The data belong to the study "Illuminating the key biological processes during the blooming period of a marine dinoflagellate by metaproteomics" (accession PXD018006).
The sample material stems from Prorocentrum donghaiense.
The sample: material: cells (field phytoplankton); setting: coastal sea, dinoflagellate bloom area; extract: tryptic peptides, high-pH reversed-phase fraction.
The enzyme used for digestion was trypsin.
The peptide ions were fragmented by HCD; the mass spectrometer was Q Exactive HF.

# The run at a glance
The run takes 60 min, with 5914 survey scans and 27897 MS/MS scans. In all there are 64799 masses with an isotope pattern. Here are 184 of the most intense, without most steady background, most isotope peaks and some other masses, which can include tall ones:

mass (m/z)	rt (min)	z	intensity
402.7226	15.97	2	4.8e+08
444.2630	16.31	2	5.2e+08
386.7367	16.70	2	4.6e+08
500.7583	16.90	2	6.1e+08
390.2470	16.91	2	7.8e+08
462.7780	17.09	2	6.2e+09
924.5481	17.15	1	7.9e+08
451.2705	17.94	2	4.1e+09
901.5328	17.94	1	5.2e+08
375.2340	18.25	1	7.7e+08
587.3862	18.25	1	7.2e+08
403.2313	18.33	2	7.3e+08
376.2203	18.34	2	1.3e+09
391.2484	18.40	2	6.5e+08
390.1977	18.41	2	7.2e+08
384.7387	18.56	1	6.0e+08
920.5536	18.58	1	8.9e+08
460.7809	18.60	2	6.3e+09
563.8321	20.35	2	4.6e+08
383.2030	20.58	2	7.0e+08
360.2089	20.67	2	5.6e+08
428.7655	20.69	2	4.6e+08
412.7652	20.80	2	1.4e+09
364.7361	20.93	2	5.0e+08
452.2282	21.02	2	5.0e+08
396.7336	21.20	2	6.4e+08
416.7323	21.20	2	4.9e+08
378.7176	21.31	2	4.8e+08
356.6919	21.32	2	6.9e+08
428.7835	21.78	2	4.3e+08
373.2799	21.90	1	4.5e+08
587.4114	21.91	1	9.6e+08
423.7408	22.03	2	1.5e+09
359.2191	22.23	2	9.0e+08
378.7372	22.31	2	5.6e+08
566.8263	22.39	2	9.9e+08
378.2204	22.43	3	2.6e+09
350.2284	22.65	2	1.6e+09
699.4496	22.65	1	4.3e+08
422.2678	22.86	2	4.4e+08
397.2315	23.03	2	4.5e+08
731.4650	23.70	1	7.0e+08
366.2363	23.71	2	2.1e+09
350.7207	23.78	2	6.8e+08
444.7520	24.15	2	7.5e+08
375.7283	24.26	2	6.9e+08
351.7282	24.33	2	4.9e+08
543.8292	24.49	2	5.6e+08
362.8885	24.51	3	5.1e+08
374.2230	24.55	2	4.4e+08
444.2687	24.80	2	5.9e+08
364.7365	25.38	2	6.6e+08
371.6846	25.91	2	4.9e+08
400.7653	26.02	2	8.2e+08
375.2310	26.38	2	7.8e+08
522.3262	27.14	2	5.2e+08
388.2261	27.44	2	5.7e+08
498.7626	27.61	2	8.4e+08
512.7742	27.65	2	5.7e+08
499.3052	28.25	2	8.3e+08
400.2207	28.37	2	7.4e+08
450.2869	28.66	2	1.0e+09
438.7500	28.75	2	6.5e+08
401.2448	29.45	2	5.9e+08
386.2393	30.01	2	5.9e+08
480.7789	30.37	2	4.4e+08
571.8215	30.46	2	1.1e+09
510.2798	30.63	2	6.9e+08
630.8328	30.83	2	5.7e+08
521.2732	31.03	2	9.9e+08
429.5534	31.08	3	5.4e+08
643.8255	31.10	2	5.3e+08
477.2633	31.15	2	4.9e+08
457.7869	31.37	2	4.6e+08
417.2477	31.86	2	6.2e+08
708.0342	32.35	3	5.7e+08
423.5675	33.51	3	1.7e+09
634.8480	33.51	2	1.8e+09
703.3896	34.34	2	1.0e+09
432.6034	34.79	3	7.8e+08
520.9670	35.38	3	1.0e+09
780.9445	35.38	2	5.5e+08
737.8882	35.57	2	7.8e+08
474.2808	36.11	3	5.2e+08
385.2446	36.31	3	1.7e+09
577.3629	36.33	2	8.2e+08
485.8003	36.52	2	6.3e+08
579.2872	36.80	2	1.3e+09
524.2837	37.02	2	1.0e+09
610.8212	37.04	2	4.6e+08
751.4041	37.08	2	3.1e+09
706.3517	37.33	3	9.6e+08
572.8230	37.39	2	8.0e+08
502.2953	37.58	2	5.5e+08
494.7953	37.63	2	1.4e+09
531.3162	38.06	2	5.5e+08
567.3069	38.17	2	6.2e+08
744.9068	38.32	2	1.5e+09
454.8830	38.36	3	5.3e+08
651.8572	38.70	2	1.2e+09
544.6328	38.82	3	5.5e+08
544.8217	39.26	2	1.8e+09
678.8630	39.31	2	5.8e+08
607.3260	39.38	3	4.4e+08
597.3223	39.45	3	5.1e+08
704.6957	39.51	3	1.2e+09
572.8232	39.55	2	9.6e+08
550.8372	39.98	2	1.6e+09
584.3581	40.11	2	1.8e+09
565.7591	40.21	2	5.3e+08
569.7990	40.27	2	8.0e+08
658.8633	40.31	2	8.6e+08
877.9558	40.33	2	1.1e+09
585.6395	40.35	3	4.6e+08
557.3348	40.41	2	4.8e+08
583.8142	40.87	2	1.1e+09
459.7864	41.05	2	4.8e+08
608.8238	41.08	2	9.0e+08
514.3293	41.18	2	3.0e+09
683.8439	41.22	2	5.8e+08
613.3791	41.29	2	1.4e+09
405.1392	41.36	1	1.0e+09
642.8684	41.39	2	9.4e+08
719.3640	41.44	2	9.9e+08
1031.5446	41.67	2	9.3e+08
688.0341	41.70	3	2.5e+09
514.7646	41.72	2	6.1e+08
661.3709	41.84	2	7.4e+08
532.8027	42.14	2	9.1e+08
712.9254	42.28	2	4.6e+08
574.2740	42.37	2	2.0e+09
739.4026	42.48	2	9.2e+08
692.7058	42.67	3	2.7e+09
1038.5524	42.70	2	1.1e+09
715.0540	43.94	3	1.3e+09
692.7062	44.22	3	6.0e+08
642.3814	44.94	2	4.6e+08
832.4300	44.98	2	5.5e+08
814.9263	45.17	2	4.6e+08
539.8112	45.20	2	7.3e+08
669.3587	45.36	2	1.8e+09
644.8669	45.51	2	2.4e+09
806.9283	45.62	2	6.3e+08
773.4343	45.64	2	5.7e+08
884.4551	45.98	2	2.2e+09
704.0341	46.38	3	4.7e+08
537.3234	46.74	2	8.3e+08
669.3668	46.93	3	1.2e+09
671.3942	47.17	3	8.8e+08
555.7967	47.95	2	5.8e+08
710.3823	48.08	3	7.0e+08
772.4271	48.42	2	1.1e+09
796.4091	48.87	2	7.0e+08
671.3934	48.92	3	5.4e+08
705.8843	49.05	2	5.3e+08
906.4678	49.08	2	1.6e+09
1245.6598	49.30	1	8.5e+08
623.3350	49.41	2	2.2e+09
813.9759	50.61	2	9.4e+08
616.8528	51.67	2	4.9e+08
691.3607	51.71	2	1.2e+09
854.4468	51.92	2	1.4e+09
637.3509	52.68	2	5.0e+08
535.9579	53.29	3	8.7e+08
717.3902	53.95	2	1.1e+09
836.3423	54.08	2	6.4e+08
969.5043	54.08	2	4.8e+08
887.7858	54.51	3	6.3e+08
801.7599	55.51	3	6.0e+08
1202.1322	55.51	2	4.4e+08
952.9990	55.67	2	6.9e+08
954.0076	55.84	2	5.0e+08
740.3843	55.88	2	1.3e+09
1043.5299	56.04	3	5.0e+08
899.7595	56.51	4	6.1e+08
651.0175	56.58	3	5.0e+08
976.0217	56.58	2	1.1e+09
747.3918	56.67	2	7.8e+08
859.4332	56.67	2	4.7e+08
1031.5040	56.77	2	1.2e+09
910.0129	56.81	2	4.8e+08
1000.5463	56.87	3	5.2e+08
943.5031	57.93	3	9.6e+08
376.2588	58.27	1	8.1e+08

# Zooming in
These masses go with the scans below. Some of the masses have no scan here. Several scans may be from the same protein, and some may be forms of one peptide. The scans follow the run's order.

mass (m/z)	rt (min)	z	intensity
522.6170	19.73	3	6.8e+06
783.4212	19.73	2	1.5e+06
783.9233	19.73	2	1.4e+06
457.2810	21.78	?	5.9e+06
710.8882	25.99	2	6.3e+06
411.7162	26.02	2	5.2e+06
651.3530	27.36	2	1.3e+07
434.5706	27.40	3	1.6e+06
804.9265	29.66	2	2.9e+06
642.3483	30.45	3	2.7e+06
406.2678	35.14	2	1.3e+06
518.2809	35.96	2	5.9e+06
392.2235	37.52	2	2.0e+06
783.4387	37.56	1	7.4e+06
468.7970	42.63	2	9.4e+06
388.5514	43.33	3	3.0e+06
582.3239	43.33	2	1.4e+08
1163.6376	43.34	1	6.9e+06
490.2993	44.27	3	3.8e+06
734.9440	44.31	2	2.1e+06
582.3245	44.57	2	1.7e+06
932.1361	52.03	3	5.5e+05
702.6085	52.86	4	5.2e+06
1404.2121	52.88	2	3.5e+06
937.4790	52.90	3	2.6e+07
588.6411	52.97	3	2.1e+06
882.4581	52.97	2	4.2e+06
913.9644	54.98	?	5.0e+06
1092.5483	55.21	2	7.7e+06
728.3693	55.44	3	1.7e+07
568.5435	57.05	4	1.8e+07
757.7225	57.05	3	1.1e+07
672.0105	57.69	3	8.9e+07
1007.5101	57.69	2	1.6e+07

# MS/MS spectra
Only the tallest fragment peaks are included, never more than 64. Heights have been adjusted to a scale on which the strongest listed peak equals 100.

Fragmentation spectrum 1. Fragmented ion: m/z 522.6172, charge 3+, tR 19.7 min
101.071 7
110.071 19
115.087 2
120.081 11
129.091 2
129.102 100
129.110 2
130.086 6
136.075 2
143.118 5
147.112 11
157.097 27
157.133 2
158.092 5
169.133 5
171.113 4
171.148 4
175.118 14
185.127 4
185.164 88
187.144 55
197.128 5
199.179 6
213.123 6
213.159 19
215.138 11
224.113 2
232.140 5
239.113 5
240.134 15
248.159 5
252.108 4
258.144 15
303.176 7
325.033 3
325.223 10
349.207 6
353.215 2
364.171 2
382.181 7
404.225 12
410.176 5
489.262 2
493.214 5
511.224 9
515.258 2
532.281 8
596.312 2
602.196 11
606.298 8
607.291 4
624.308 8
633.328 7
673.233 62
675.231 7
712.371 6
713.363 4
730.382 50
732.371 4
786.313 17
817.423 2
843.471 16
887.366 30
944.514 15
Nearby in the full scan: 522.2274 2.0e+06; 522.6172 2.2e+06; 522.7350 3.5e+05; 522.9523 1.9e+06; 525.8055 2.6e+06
Best match: VIGTNHTLPTQTAGR (0.99)
Fragment annotation: 101.07 [immonium Q]; 110.07 [immonium H]; 158.09 [y1-NH3]; 175.12 [y1]; 185.16 [a2]; 213.16 [b2]; 232.14 [y2]; 303.18 [y3]; 353.22 [b4-H2O]; 404.23 [y4]; 410.18 [internal-GTNH]; 515.26 [y5-NH3]; 532.28 [y5]; 633.33 [y6]; 712.37 [y7-H2O]; 713.36 [y7-NH3]; 730.38 [y7]; 843.47 [y8]; 944.51 [y9]

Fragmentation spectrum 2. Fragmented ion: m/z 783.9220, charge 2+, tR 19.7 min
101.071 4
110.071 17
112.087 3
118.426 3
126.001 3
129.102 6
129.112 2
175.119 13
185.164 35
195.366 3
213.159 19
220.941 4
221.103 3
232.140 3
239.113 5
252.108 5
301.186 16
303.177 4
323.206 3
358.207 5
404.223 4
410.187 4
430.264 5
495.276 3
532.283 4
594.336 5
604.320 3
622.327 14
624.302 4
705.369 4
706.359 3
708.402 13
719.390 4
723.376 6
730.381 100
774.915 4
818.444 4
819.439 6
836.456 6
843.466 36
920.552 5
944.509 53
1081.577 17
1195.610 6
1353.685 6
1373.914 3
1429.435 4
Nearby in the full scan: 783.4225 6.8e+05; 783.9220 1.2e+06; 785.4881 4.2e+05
Best match: VIGTNHTLPTQTAGR via the M+1 peak (0.99)
Fragment annotation: 101.07 [immonium Q]; 110.07 [immonium H]; 112.09 [immonium R-NH3]; 129.11 [immonium R]; 175.12 [y1]; 185.16 [a2]; 213.16 [b2]; 221.10 [internal-HT-H2O]; 232.14 [y2]; 239.11 [internal-HT]; 252.11 [internal-NH]; 303.18 [y3]; 404.22 [y4]; 532.28 [y5]; 594.34 [a6]; 604.32 [b6-H2O]; 622.33 [b6]; 705.37 [b7-H2O]; 706.36 [b7-NH3]; 723.38 [b7]; 730.38 [y7]; 774.92 [precursor-NH3²⁺]; 818.44 [b8-H2O]; 819.44 [b8-NH3]; 836.46 [b8]; 843.47 [y8]; 944.51 [y9]; 1081.58 [y10]; 1195.61 [y11]; 1353.69 [y13]

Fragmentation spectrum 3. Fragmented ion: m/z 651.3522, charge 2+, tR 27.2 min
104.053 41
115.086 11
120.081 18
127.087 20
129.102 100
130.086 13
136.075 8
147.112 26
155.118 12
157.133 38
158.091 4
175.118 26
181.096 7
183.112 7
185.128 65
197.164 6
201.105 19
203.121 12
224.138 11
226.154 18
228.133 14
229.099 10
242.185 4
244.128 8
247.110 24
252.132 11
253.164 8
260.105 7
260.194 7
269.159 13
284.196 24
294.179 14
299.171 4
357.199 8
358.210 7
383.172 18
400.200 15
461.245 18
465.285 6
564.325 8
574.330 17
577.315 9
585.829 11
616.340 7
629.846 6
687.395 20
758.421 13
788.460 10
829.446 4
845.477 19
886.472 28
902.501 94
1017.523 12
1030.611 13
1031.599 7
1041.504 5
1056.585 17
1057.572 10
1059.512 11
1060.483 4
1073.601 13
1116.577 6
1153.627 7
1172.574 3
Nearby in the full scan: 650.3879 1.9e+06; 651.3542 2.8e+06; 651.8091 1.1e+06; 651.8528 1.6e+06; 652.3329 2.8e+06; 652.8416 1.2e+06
Best match: MPK[+43.0058]GGTLINTAR (0.90)
Fragment annotation: 104.05 [immonium M]; 158.09 [y1-NH3]; 175.12 [y1]; 201.11 [a2]; 229.10 [b2]; 383.17 [b3-NH3]; 400.20 [b3]; 461.25 [y4]; 574.33 [y5]; 577.32 [y11-NH3²⁺]; 585.83 [y11²⁺]; 788.46 [y7]; 845.48 [y8]; 902.50 [y9]; 1056.59 [y10-NH3]; 1073.60 [y10]; 1153.63 [y11-NH3]

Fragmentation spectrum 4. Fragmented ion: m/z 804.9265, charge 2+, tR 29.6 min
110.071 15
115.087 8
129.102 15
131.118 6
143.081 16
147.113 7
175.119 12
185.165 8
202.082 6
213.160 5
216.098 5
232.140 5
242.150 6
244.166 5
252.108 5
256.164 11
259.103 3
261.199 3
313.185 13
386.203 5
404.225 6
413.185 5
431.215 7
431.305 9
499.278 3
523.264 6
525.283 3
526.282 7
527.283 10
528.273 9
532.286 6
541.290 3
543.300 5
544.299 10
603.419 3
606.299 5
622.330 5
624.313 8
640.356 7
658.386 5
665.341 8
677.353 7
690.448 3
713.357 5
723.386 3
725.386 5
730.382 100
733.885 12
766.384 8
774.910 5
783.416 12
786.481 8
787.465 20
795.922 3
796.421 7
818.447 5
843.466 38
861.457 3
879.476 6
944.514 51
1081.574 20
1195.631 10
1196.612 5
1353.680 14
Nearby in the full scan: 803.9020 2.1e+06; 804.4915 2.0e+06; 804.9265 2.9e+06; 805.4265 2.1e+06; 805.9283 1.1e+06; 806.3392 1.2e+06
Against scan 1, the neutral mass is about 43.01 Da heavier. The peaks in common include scan 1's y1, y2, y4, y5, y7, y8 and y9. Moved by the same mass: scan 1's b2 to 256.16.
Best match: [+43.0058]-VIGTNHTLPTQTAGR (0.90)
Fragment annotation: 110.07 [immonium H]; 115.09 [a1]; 143.08 [b1]; 175.12 [y1]; 216.10 [internal-TN]; 232.14 [y2]; 252.11 [internal-NH]; 256.16 [b2]; 313.19 [b3]; 386.20 [internal-IGTN]; 404.23 [y4]; 528.27 [b5]; 532.29 [y5]; 541.29 [y10²⁺]; 665.34 [b6]; 677.35 [y13²⁺]; 713.36 [y7-NH3]; 725.39 [y14-NH3²⁺]; 730.38 [y7]; 733.89 [y14²⁺]; 766.38 [b7]; 795.92 [precursor-H2O²⁺]; 796.42 [precursor-NH3²⁺]; 843.47 [y8]; 861.46 [b8-H2O]; 879.48 [b8]; 944.51 [y9]; 1081.57 [y10]; 1195.63 [y11]; 1353.68 [y13]

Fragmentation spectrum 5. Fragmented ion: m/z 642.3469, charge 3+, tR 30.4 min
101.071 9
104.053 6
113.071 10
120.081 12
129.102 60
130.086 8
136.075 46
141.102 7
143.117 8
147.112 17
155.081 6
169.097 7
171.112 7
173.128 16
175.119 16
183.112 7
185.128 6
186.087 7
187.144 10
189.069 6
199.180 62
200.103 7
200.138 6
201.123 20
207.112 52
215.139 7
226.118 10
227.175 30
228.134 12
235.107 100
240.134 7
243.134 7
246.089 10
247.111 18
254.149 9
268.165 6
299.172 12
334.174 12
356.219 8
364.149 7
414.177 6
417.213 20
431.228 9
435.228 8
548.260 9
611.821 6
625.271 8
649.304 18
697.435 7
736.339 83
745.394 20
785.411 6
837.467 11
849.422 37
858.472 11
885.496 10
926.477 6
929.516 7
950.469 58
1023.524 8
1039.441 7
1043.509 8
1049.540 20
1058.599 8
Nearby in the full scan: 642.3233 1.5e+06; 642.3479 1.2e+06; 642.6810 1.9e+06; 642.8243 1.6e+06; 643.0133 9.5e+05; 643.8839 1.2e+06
Best match: LLEYALAQADHGGRPSVK (0.90)
Fragment annotation: 101.07 [immonium Q]; 129.10 [y1-H2O]; 130.09 [y1-NH3]; 136.08 [immonium Y]; 147.11 [y1]; 199.18 [a2]; 227.18 [b2]; 356.22 [b3]; 611.82 [y12²⁺]; 785.41 [y15²⁺]; 837.47 [y8]; 1023.52 [y10]

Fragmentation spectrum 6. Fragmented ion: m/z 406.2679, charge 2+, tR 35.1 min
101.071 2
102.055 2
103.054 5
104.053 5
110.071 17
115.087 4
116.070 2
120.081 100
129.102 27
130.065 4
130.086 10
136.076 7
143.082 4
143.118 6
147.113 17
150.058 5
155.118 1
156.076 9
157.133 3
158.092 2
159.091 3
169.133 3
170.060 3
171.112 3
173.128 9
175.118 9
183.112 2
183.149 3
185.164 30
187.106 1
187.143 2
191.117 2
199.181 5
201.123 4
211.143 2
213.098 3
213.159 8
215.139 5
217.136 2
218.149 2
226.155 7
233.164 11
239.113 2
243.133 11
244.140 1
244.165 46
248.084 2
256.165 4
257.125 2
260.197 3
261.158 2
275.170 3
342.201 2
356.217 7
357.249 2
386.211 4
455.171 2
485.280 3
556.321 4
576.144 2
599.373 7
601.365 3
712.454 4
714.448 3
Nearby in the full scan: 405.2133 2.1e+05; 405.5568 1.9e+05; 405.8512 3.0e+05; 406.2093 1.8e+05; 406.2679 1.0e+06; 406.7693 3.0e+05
Best match: VLELIPK (0.50); alternatively VIELLPK (0.50)
The sequence fits with Ile and with Leu.
Fragment annotation for the first candidate: 102.06 [immonium E]; 129.10 [y1-H2O]; 130.09 [y1-NH3]; 147.11 [y1]; 185.16 [a2]; 213.16 [b2]; 226.16 [y2-H2O]; 244.17 [y2]; 342.20 [b3]; 356.22 [internal-LEL]; 357.25 [y3]; 599.37 [y5]; 712.45 [y6]

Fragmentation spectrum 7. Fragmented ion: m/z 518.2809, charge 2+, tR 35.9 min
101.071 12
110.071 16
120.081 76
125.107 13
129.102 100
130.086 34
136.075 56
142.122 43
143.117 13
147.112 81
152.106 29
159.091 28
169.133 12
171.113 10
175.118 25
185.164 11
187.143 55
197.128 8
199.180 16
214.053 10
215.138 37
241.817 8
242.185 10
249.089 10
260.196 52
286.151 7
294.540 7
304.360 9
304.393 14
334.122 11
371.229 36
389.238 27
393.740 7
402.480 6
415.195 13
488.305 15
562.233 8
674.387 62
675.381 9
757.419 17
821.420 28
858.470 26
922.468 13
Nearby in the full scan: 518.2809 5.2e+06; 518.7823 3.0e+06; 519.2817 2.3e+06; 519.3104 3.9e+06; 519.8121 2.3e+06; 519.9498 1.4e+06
Best match: LTM[+15.9949]WVELK (0.99)
Fragment annotation: 129.10 [y1-H2O]; 130.09 [y1-NH3]; 147.11 [y1]; 159.09 [immonium W]; 187.14 [a2]; 197.13 [b2-H2O]; 215.14 [b2]; 242.19 [y2-H2O]; 249.09 [internal-TM[+15.9949]]; 260.20 [y2]; 334.12 [internal-M[+15.9949]W]; 371.23 [y3-H2O]; 389.24 [y3]; 415.20 [internal-WVE]; 488.31 [y4]; 562.23 [internal-M[+15.9949]WVE]; 674.39 [y5]; 757.42 [y6-CH4SO]; 821.42 [y6]; 858.47 [y7-CH4SO]; 922.47 [y7]

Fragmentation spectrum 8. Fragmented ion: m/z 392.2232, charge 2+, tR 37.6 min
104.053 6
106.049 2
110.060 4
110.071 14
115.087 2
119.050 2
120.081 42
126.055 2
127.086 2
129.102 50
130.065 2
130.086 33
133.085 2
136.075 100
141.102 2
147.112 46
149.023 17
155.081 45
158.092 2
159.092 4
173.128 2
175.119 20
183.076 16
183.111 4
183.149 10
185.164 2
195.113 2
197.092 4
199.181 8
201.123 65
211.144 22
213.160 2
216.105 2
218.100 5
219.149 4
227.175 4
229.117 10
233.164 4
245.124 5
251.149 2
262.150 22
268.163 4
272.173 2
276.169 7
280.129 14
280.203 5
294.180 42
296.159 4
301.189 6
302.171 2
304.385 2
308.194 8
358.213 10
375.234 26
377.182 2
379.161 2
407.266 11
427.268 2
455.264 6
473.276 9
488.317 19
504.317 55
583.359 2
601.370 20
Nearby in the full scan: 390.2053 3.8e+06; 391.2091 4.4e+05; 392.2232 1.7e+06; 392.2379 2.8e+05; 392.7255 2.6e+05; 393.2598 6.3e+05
Best match: [-17.0265]-QAPPLFK (0.98)
Fragment annotation: 120.08 [immonium F]; 129.10 [y1-H2O]; 130.09 [y1-NH3]; 147.11 [y1]; 155.08 [a2]; 183.08 [b2]; 276.17 [y2-H2O]; 280.13 [b3]; 294.18 [y2]; 301.19 [y5²⁺]; 308.19 [internal-PPL]; 358.21 [internal-PLF]; 377.18 [b4]; 407.27 [y3]; 455.26 [internal-PPLF]; 504.32 [y4]; 601.37 [y5]

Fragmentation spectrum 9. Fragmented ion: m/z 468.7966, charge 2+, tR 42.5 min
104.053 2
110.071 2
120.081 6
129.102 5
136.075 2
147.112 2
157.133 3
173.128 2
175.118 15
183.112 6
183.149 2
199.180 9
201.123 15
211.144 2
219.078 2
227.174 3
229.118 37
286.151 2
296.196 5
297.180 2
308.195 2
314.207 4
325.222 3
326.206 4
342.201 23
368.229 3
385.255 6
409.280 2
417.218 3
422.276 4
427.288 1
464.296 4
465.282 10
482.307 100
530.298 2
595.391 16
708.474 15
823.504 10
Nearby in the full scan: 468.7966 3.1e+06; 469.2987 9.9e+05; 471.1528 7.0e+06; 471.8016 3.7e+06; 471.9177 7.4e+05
Best match: LDLLPPLR (0.98)
Fragment annotation: 175.12 [y1]; 183.15 [internal-LP-CO]; 199.18 [internal-LL-CO]; 201.12 [a2]; 211.14 [internal-LP]; 227.17 [internal-LL]; 229.12 [b2]; 308.20 [internal-LPP]; 314.21 [a3]; 342.20 [b3]; 368.23 [y3-NH3]; 385.26 [y3]; 464.30 [y4-H2O]; 465.28 [y4-NH3]; 482.31 [y4]; 595.39 [y5]; 708.47 [y6]; 823.50 [y7]

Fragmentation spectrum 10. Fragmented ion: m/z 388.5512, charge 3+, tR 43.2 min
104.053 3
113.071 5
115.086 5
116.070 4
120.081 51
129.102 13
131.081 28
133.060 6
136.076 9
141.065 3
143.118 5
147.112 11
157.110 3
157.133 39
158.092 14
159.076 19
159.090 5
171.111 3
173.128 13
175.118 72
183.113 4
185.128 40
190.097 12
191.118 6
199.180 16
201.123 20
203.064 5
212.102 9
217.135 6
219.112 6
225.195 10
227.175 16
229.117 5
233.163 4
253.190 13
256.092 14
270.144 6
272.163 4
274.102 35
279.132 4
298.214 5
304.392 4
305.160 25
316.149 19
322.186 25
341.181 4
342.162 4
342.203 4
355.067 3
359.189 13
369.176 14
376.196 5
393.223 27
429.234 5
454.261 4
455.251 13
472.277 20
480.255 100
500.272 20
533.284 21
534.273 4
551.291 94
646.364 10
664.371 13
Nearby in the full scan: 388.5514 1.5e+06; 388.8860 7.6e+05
Best match: LASDLLASAFR (0.99)
Fragment annotation: 120.08 [immonium F]; 131.08 [internal-AS-CO]; 141.07 [internal-AS-H2O]; 157.11 [y1-H2O]; 157.13 [a2]; 158.09 [y1-NH3]; 159.08 [internal-AS]; 175.12 [y1]; 185.13 [b2]; 191.12 [internal-AF-CO]; 199.18 [internal-LL-CO]; 201.12 [internal-DL-CO]; 203.06 [internal-SD]; 219.11 [internal-AF]; 227.18 [internal-LL]; 229.12 [internal-DL]; 256.09 [internal-ASD-H2O]; 272.16 [b3]; 274.10 [internal-ASD]; 298.21 [internal-LLA]; 305.16 [y2-NH3]; 316.15 [internal-SDL]; 322.19 [y2]; 342.20 [internal-DLL]; 369.18 [b4-H2O]; 376.20 [y3-NH3]; 393.22 [y3]; 429.23 [internal-SDLL]; 472.28 [a5]; 480.26 [y4]; 500.27 [b5]; 533.28 [y5-H2O]; 534.27 [y5-NH3]; 551.29 [y5]; 646.36 [y6-H2O]; 664.37 [y6]

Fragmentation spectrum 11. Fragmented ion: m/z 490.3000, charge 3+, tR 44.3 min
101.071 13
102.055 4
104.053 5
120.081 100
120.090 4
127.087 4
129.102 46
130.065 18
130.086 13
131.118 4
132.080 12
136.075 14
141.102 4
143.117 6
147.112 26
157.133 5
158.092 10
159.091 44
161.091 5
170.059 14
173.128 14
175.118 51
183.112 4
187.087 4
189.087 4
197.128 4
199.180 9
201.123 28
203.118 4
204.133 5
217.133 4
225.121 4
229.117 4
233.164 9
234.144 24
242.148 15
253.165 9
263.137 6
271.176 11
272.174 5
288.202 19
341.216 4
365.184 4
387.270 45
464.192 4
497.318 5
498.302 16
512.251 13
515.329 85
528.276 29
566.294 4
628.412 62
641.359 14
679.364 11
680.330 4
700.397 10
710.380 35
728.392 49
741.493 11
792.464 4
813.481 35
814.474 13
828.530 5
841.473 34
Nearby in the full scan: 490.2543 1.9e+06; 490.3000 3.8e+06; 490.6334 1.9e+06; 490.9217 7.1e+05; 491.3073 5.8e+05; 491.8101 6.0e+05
Best match: IREEISILQVLR (0.99)
Fragment annotation: 101.07 [immonium Q]; 102.06 [immonium E]; 127.09 [b2-NH3²⁺]; 158.09 [y1-NH3]; 173.13 [internal-IS-CO]; 175.12 [y1]; 183.11 [internal-IS-H2O]; 201.12 [internal-IS]; 242.15 [internal-LQ]; 253.17 [b2-NH3]; 271.18 [y2-NH3]; 288.20 [y2]; 341.22 [internal-LQV]; 387.27 [y3]; 497.32 [y4-H2O]; 498.30 [y4-NH3]; 515.33 [y4]; 528.28 [b4]; 628.41 [y5]; 641.36 [b5]; 700.40 [a6]; 710.38 [b6-H2O]; 728.39 [b6]; 741.49 [y6]; 813.48 [a7]; 828.53 [y7]; 841.47 [b7]

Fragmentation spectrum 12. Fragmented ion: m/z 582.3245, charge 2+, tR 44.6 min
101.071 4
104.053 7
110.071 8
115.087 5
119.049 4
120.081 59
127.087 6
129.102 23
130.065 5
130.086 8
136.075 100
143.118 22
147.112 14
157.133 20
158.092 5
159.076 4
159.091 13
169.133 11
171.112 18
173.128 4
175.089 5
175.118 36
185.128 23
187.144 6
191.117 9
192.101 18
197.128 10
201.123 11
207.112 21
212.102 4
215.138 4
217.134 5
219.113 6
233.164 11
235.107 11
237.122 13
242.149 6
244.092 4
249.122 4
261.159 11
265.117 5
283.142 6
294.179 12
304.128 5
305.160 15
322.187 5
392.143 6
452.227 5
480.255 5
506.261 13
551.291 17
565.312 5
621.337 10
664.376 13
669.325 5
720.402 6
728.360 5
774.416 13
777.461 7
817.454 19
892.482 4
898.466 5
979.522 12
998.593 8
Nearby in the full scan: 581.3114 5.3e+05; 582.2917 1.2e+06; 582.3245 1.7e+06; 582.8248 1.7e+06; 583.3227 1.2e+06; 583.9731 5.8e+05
Same neutral mass as scan 10, in a different charge state. Recurring here: scan 10's b2, y1, y2, y4, y5 and y6.
Best match: LASDLLASAFR (0.99)
Fragment annotation: 120.08 [immonium F]; 157.13 [a2]; 158.09 [y1-NH3]; 175.12 [y1]; 185.13 [b2]; 305.16 [y2-NH3]; 322.19 [y2]; 480.26 [y4]; 551.29 [y5]; 664.38 [y6]; 777.46 [y7]; 892.48 [y8]; 979.52 [y9]

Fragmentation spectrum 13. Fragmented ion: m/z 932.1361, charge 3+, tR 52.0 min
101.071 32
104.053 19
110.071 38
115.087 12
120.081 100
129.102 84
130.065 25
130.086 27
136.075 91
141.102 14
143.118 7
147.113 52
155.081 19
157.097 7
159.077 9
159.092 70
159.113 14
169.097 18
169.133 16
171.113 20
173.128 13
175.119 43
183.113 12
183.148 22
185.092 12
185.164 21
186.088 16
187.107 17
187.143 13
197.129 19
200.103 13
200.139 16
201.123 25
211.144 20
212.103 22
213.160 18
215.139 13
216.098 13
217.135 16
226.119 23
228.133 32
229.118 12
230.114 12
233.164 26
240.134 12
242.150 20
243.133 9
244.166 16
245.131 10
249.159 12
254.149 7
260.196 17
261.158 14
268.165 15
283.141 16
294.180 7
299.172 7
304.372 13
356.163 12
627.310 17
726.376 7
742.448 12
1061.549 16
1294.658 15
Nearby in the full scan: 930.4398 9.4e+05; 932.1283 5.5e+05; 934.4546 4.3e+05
Best match: KMGAQTVEANNNAGIAAANQIVGFFEK via the M+1 peak (0.35); alternatively KMGAQTVEANNN[+0.9840]AGIAAANQIVGFFEK (0.05)
The extra dalton could be deamidation or an isotope peak.
Fragment annotation for the first candidate: 101.07 [immonium Q]; 104.05 [immonium M]; 120.08 [immonium F]; 129.10 [y1-H2O]; 130.09 [y1-NH3]; 147.11 [y1]; 186.09 [b4-NH3²⁺]; 627.31 [y5]; 726.38 [y6]; 1294.66 [y12]

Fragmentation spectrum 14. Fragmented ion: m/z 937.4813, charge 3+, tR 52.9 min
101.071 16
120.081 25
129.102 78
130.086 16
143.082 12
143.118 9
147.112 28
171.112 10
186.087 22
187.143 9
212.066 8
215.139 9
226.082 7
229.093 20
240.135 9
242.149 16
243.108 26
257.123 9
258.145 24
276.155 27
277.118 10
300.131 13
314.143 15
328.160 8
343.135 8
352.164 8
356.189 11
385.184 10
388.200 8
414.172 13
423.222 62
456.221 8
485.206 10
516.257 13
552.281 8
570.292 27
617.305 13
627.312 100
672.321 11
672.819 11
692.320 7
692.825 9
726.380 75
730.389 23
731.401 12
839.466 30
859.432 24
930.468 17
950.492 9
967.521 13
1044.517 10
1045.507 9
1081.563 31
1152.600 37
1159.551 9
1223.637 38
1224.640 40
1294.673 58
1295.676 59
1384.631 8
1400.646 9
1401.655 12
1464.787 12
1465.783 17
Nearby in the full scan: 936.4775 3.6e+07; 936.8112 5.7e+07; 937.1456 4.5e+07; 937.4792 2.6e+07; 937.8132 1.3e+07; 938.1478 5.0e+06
Best match: KMGAQTIEANNNAGIAAANQIVGFFEK via the M+3 peak (0.95)
Fragment annotation: 101.07 [immonium Q]; 120.08 [immonium F]; 129.10 [y1-H2O]; 130.09 [y1-NH3]; 143.08 [internal-AA]; 143.12 [internal-GI-CO]; 147.11 [y1]; 171.11 [internal-GI]; 186.09 [internal-AN]; 187.14 [internal-TI-CO]; 215.14 [internal-TI]; 229.09 [internal-NN]; 242.15 [internal-QI]; 243.11 [internal-NQ]; 257.12 [internal-GAQ]; 258.15 [y2-H2O]; 276.16 [y2]; 277.12 [internal-FE]; 300.13 [internal-ANN]; 314.14 [internal-ANQ]; 328.16 [internal-AAAN]; 343.14 [internal-NNN]; 352.16 [internal-GFF]; 356.19 [internal-NQI]; 385.18 [internal-AANQ]; 388.20 [b4]; 414.17 [internal-ANNN]; 423.22 [y3]; 516.26 [b5]; 552.28 [y4-H2O]; 570.29 [y4]; 617.31 [b6]; 627.31 [y5]; 672.32 [b13²⁺]; 672.82 [b13²⁺+i]; 692.32 [b14-NH3²⁺]; 692.83 [b14-NH3²⁺+i]; 726.38 [y6]; 730.39 [b7]; 839.47 [y7]; 859.43 [b8]; 930.47 [b9]; 950.49 [y8-NH3]; 967.52 [y8]; 1044.52 [b10]; 1081.56 [y9]; 1152.60 [y10]; 1223.64 [y11]; 1224.64 [y11+i]; 1294.67 [y12]; 1295.68 [y12+i]; 1400.65 [b14]; 1401.66 [b14+i]; 1464.79 [y14]; 1465.78 [y14+i]

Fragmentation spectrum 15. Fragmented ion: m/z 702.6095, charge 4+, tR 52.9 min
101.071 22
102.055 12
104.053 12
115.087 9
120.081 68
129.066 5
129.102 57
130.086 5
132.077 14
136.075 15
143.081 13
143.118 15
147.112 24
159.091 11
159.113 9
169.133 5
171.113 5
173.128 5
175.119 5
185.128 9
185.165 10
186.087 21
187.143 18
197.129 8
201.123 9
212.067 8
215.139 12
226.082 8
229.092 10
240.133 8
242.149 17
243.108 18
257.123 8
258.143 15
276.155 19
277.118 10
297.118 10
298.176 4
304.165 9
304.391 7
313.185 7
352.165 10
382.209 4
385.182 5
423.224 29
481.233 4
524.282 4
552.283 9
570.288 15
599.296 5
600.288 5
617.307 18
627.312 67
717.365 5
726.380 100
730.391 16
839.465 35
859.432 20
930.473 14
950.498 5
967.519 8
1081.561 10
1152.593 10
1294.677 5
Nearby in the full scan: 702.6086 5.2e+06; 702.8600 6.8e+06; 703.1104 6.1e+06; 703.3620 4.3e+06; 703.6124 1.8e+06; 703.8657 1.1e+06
Best match: KMGAQTIEANNNAGIAAANQIVGFFEK (0.99)
Fragment annotation: 101.07 [immonium Q]; 102.06 [immonium E]; 104.05 [immonium M]; 115.09 [internal-AA-CO]; 120.08 [immonium F]; 129.07 [internal-GA]; 129.10 [y1-H2O]; 130.09 [y1-NH3]; 143.08 [internal-AA]; 143.12 [internal-GI-CO]; 147.11 [y1]; 171.11 [internal-GI]; 185.13 [internal-IA]; 186.09 [internal-AN]; 187.14 [internal-TI-CO]; 197.13 [internal-TI-H2O]; 215.14 [internal-TI]; 229.09 [internal-NN]; 242.15 [internal-QI]; 243.11 [internal-NQ]; 257.12 [internal-GAQ]; 258.14 [y2-H2O]; 276.16 [y2]; 277.12 [internal-FE]; 304.17 [internal-VGF]; 313.19 [internal-AGIA]; 352.17 [internal-GFF]; 385.18 [internal-AANQ]; 423.22 [y3]; 552.28 [y4-H2O]; 570.29 [y4]; 599.30 [b6-H2O]; 617.31 [b6]; 627.31 [y5]; 726.38 [y6]; 730.39 [b7]; 839.47 [y7]; 859.43 [b8]; 930.47 [b9]; 950.50 [y8-NH3]; 967.52 [y8]; 1081.56 [y9]; 1152.59 [y10]; 1294.68 [y12]

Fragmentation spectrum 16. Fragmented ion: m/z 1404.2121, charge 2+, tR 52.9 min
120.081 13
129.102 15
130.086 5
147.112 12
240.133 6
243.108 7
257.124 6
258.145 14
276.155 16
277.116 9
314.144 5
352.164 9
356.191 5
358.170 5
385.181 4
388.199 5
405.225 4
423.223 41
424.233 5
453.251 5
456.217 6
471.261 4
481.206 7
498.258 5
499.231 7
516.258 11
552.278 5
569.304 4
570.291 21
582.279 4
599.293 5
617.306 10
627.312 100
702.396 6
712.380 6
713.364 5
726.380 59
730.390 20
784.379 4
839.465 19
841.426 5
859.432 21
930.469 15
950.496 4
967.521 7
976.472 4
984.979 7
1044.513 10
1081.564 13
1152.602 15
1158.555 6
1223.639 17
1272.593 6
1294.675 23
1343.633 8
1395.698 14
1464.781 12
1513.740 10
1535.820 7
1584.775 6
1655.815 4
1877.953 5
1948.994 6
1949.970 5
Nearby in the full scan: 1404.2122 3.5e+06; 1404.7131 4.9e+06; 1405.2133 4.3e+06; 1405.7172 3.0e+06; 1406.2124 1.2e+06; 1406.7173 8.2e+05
Same neutral mass as scan 15, in a different charge state and at about the same time. Shared peaks include scan 15's y4, y5, y6, y7, y8, y9, y10 and y12.
Best match: KMGAQTIEANNNAGIAAANQIVGFFEK (0.99)
Fragment annotation: 120.08 [immonium F]; 129.10 [y1-H2O]; 130.09 [y1-NH3]; 147.11 [y1]; 243.11 [internal-NQ]; 257.12 [internal-GAQ]; 258.15 [y2-H2O]; 276.16 [y2]; 277.12 [internal-FE]; 314.14 [internal-ANQ]; 352.16 [internal-GFF]; 356.19 [internal-NQI]; 358.17 [internal-GAQT]; 385.18 [internal-AANQ]; 388.20 [b4]; 423.22 [y3]; 481.21 [internal-GFFE]; 499.23 [b5-NH3]; 516.26 [b5]; 552.28 [y4-H2O]; 570.29 [y4]; 599.29 [b6-H2O]; 617.31 [b6]; 627.31 [y5]; 702.40 [a7]; 712.38 [b7-H2O]; 713.36 [b7-NH3]; 726.38 [y6]; 730.39 [b7]; 784.38 [b16-NH3²⁺]; 839.47 [y7]; 841.43 [b8-H2O]; 859.43 [b8]; 930.47 [b9]; 950.50 [y8-NH3]; 967.52 [y8]; 976.47 [b20-NH3²⁺]; 984.98 [b20²⁺]; 1044.51 [b10]; 1081.56 [y9]; 1152.60 [y10]; 1158.56 [b11]; 1223.64 [y11]; 1272.59 [b12]; 1294.68 [y12]; 1343.63 [b13]; 1395.70 [precursor-NH3²⁺]; 1464.78 [y14]; 1513.74 [b15]; 1535.82 [y15]; 1584.78 [b16]; 1655.82 [b17]; 1877.95 [y18]; 1948.99 [y19]

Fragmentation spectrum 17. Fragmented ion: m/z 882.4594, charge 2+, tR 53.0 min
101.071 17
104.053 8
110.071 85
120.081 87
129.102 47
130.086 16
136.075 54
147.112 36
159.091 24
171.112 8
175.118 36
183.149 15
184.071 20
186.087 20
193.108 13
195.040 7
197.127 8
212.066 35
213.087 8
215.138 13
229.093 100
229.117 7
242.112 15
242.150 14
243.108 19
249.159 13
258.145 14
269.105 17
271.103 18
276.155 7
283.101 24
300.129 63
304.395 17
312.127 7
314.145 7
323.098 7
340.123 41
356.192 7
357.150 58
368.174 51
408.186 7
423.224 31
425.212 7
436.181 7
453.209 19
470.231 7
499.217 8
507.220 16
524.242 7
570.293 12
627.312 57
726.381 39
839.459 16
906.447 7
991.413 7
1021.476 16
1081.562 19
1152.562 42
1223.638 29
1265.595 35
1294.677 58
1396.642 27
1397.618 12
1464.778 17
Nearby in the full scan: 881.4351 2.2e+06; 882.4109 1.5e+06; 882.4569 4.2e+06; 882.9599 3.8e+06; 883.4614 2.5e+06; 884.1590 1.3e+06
Against scan 15, the neutral mass is about 1043.50 Da lighter. The peaks in common include that scan's y2, y3, y4, y5, y6, y7, y9 and y12.
Best match: NNAGIAAANQIVGFFEK (0.99)
Fragment annotation: 101.07 [immonium Q]; 120.08 [immonium F]; 129.10 [y1-H2O]; 130.09 [y1-NH3]; 147.11 [y1]; 171.11 [internal-GI]; 186.09 [internal-NA]; 212.07 [b2-NH3]; 229.09 [b2]; 242.15 [internal-QI]; 243.11 [internal-NQ]; 258.15 [y2-H2O]; 276.16 [y2]; 283.10 [b3-NH3]; 300.13 [b3]; 314.15 [internal-ANQ]; 340.12 [b4-NH3]; 356.19 [internal-NQI]; 357.15 [b4]; 423.22 [y3]; 453.21 [b5-NH3]; 470.23 [b5]; 524.24 [b6-NH3]; 570.29 [y4]; 627.31 [y5]; 726.38 [y6]; 839.46 [y7]; 1081.56 [y9]; 1223.64 [y11]; 1294.68 [y12]; 1464.78 [y14]

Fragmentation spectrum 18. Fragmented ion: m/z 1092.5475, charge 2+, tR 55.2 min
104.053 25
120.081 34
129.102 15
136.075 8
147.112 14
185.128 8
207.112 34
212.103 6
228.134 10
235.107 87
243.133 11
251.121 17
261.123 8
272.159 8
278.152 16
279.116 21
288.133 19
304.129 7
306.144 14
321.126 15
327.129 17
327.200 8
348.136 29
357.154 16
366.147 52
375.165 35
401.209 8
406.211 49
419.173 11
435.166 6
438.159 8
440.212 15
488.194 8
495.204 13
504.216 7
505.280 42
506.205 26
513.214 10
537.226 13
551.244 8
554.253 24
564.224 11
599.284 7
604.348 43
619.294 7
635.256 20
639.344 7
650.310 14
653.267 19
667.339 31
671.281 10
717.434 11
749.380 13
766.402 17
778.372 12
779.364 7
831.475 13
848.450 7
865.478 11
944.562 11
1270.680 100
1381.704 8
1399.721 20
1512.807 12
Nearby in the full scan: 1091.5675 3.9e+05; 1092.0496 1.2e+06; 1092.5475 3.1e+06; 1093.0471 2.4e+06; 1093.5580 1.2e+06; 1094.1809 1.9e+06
Best match: SFMFSALEPNDLNIVVGAMK via the M+1 peak (0.99)
Fragment annotation: 104.05 [immonium M]; 120.08 [immonium F]; 129.10 [y1-H2O]; 147.11 [y1]; 185.13 [internal-AL]; 207.11 [a2]; 212.10 [internal-PN]; 228.13 [internal-LN]; 235.11 [b2]; 243.13 [internal-LE]; 251.12 [internal-FM-CO]; 272.16 [internal-SAL]; 278.15 [y2]; 279.12 [internal-FM]; 288.13 [internal-FSA-H2O]; 306.14 [internal-FSA]; 327.13 [internal-PND]; 327.20 [internal-NIV]; 348.14 [b3-H2O]; 366.15 [b3]; 406.21 [y4]; 440.21 [internal-PNDL]; 495.20 [b4-H2O]; 505.28 [y5]; 513.21 [b4]; 554.25 [internal-PNDLN]; 604.35 [y6]; 653.27 [b6-H2O]; 667.34 [internal-PNDLNI]; 671.28 [b6]; 717.43 [y7]; 831.48 [y8]; 944.56 [y9]; 1270.68 [y12]; 1381.70 [y13-H2O]; 1399.72 [y13]; 1512.81 [y14]

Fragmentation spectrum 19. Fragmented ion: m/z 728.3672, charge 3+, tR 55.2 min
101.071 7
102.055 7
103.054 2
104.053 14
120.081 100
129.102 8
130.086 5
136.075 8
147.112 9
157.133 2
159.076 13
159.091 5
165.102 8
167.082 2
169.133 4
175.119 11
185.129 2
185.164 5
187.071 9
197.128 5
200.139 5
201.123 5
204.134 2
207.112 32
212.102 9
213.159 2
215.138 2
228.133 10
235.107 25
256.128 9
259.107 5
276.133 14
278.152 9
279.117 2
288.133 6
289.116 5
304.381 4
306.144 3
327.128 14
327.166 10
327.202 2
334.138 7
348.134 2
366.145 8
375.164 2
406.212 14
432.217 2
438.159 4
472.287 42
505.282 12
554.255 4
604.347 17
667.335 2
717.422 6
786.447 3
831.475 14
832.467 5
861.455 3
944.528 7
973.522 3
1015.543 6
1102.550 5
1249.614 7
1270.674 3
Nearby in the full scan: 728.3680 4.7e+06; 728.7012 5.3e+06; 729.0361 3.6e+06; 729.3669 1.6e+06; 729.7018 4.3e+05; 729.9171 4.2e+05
Best match: SFMFSALEPNDLNIVVGAMK (0.99)
Fragment annotation: 102.06 [immonium E]; 104.05 [immonium M]; 120.08 [immonium F]; 129.10 [y1-H2O]; 130.09 [y1-NH3]; 147.11 [y1]; 157.13 [internal-AL-CO]; 159.08 [internal-SA]; 185.13 [internal-AL]; 185.16 [internal-IV-CO]; 200.14 [internal-LN-CO]; 207.11 [a2]; 212.10 [internal-PN]; 213.16 [internal-IV]; 228.13 [internal-LN]; 235.11 [b2]; 278.15 [y2]; 279.12 [internal-FM]; 288.13 [internal-FSA-H2O]; 306.14 [internal-FSA]; 327.13 [internal-PND]; 327.20 [internal-NIV]; 348.13 [b3-H2O]; 366.15 [b3]; 406.21 [y4]; 505.28 [y5]; 554.26 [internal-PNDLN]; 604.35 [y6]; 667.34 [internal-PNDLNI]; 717.42 [y7]; 831.48 [y8]; 1270.67 [y12]

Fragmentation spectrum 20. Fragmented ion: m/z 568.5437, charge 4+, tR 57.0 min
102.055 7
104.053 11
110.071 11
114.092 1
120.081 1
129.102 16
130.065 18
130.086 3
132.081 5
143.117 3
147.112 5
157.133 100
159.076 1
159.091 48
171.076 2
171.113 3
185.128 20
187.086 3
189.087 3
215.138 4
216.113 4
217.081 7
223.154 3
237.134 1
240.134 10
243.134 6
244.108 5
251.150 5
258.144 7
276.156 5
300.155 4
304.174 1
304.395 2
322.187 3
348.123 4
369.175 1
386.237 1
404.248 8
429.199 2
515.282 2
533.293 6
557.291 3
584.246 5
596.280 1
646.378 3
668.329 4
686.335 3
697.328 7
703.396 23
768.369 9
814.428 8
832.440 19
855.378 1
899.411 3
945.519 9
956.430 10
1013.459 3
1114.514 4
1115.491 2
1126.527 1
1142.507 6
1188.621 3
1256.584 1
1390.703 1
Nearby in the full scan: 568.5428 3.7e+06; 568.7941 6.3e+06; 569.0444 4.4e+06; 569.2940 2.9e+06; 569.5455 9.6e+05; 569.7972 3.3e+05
Best match: none found

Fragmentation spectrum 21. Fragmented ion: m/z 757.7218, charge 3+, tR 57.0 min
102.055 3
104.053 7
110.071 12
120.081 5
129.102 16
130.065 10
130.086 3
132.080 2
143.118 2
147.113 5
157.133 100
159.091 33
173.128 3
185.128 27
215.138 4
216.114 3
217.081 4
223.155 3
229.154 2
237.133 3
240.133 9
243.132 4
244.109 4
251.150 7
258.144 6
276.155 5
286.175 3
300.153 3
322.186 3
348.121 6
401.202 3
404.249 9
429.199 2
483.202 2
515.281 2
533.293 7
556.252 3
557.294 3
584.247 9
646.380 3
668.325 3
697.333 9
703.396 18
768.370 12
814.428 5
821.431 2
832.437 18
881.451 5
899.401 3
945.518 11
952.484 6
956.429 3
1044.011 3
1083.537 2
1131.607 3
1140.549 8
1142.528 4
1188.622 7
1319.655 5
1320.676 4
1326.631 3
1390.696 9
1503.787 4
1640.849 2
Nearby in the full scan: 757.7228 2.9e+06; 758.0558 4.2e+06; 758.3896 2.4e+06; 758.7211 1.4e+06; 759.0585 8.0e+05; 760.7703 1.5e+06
Best match: unassigned

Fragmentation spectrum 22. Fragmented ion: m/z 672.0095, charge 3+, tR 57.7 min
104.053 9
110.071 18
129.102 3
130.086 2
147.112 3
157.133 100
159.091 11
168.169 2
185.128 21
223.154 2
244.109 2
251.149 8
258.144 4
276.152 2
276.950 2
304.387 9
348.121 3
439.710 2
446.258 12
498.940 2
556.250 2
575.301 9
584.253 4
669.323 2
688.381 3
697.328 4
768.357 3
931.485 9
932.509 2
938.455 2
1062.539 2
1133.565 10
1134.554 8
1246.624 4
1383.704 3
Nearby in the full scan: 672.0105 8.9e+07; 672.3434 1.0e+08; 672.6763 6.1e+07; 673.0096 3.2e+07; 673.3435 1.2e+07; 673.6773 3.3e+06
Best match: not identified

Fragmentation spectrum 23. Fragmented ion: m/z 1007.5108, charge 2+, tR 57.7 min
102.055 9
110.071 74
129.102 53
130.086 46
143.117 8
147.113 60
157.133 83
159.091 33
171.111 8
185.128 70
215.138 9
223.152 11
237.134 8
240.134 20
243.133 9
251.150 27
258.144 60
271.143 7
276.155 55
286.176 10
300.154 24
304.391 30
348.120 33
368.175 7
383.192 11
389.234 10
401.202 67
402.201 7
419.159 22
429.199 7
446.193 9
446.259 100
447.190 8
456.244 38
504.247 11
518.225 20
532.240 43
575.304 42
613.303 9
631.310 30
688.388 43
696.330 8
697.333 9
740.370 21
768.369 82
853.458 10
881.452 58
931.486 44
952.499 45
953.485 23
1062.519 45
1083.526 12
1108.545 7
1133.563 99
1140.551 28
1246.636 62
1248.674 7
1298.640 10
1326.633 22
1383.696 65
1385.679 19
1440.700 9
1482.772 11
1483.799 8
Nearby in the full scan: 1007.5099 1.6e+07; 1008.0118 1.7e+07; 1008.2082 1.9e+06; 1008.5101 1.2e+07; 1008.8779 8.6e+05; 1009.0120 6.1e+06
Best match: not identified

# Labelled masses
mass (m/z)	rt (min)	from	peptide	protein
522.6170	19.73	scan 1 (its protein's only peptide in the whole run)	VIGTNHTLPTQTAGR	Histidinol dehydrogenase (A0ABN9UG52) (rests on one peptide)
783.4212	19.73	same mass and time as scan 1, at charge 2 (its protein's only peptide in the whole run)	VIGTNHTLPTQTAGR	Histidinol dehydrogenase (A0ABN9UG52) (rests on one peptide)
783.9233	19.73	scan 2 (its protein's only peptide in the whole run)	VIGTNHTLPTQTAGR via the M+1 peak	Histidinol dehydrogenase (A0ABN9UG52) (rests on one peptide)
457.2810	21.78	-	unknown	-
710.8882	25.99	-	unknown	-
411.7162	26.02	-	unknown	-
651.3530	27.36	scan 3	MPK[+43.0058]GGTLINTAR	Phosphoglycerate dehydrogenase (A0ABN9TVY6)
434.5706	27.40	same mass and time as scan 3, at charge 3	MPK[+43.0058]GGTLINTAR	Phosphoglycerate dehydrogenase (A0ABN9TVY6)
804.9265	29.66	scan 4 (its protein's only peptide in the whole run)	[+43.0058]-VIGTNHTLPTQTAGR	Histidinol dehydrogenase (A0ABN9UG52) (rests on one peptide)
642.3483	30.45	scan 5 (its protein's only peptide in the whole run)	LLEYALAQADHGGRPSVK	Condensation domain-containing protein (A0ABN9UI29) (rests on one peptide)
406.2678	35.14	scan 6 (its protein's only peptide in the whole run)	VLELIPK (I or L uncertain)	Orotidine 5'-phosphate decarboxylase (A0ABN9TWA4) (rests on one peptide)
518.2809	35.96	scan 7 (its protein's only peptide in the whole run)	LTM[+15.9949]WVELK	Glucose-6-phosphate 1-epimerase (A0ABN9UGH6) (rests on one peptide)
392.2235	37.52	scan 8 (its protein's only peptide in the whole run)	[-17.0265]-QAPPLFK	Uncharacterized protein (A0ABN9T6X9) (rests on one peptide)
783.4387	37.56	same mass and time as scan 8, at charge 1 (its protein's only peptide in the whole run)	[-17.0265]-QAPPLFK	Uncharacterized protein (A0ABN9T6X9) (rests on one peptide)
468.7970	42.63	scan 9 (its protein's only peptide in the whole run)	LDLLPPLR	Uncharacterized protein (A0ABN9SQ34) (rests on one peptide)
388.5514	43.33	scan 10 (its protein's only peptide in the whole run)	LASDLLASAFR	Uncharacterized protein (A0ABN9RKE2) (rests on one peptide)
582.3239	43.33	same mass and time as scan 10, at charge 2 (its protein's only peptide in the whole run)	LASDLLASAFR	Uncharacterized protein (A0ABN9RKE2) (rests on one peptide)
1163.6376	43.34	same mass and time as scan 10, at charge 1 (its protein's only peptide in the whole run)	LASDLLASAFR	Uncharacterized protein (A0ABN9RKE2) (rests on one peptide)
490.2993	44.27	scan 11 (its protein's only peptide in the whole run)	IREEISILQVLR	Protein kinase domain-containing protein (A0ABN9QQX5) (rests on one peptide)
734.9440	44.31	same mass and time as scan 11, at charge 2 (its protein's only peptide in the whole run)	IREEISILQVLR	Protein kinase domain-containing protein (A0ABN9QQX5) (rests on one peptide)
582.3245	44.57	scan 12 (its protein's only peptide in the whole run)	LASDLLASAFR	Uncharacterized protein (A0ABN9RKE2) (rests on one peptide)
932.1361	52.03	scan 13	KMGAQTVEANNNAGIAAANQIVGFFEK via the M+1 peak (only a guess)	Phosphoglycerate dehydrogenase (A0ABN9TVY6), if the peptide is right
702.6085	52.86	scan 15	KMGAQTIEANNNAGIAAANQIVGFFEK	a variant or close relative of Phosphoglycerate dehydrogenase (A0ABN9TVY6)
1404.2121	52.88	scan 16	KMGAQTIEANNNAGIAAANQIVGFFEK	a variant or close relative of Phosphoglycerate dehydrogenase (A0ABN9TVY6)
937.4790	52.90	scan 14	KMGAQTIEANNNAGIAAANQIVGFFEK via the M+3 peak	a variant or close relative of Phosphoglycerate dehydrogenase (A0ABN9TVY6)
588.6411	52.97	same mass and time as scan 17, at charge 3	NNAGIAAANQIVGFFEK	Phosphoglycerate dehydrogenase (A0ABN9TVY6)
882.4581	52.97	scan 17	NNAGIAAANQIVGFFEK	Phosphoglycerate dehydrogenase (A0ABN9TVY6)
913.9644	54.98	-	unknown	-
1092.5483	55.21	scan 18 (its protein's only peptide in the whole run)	SFMFSALEPNDLNIVVGAMK via the M+1 peak	Cyclic nucleotide-binding domain-containing protein (A0ABN9TSD6) (rests on one peptide)
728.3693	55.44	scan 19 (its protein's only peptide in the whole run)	SFMFSALEPNDLNIVVGAMK	Cyclic nucleotide-binding domain-containing protein (A0ABN9TSD6) (rests on one peptide)
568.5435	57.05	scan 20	unknown	-
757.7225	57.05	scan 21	unknown	-
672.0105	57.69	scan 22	unknown	-
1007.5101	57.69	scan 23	unknown	-

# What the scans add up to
- Scans 3, 14, 15, 16 and 17: 3 peptides of Phosphoglycerate dehydrogenase (PCOR1329_LOCUS42855, A0ABN9TVY6, Prorocentrum cordatum) or of its close relatives. Scan 13 may belong here too.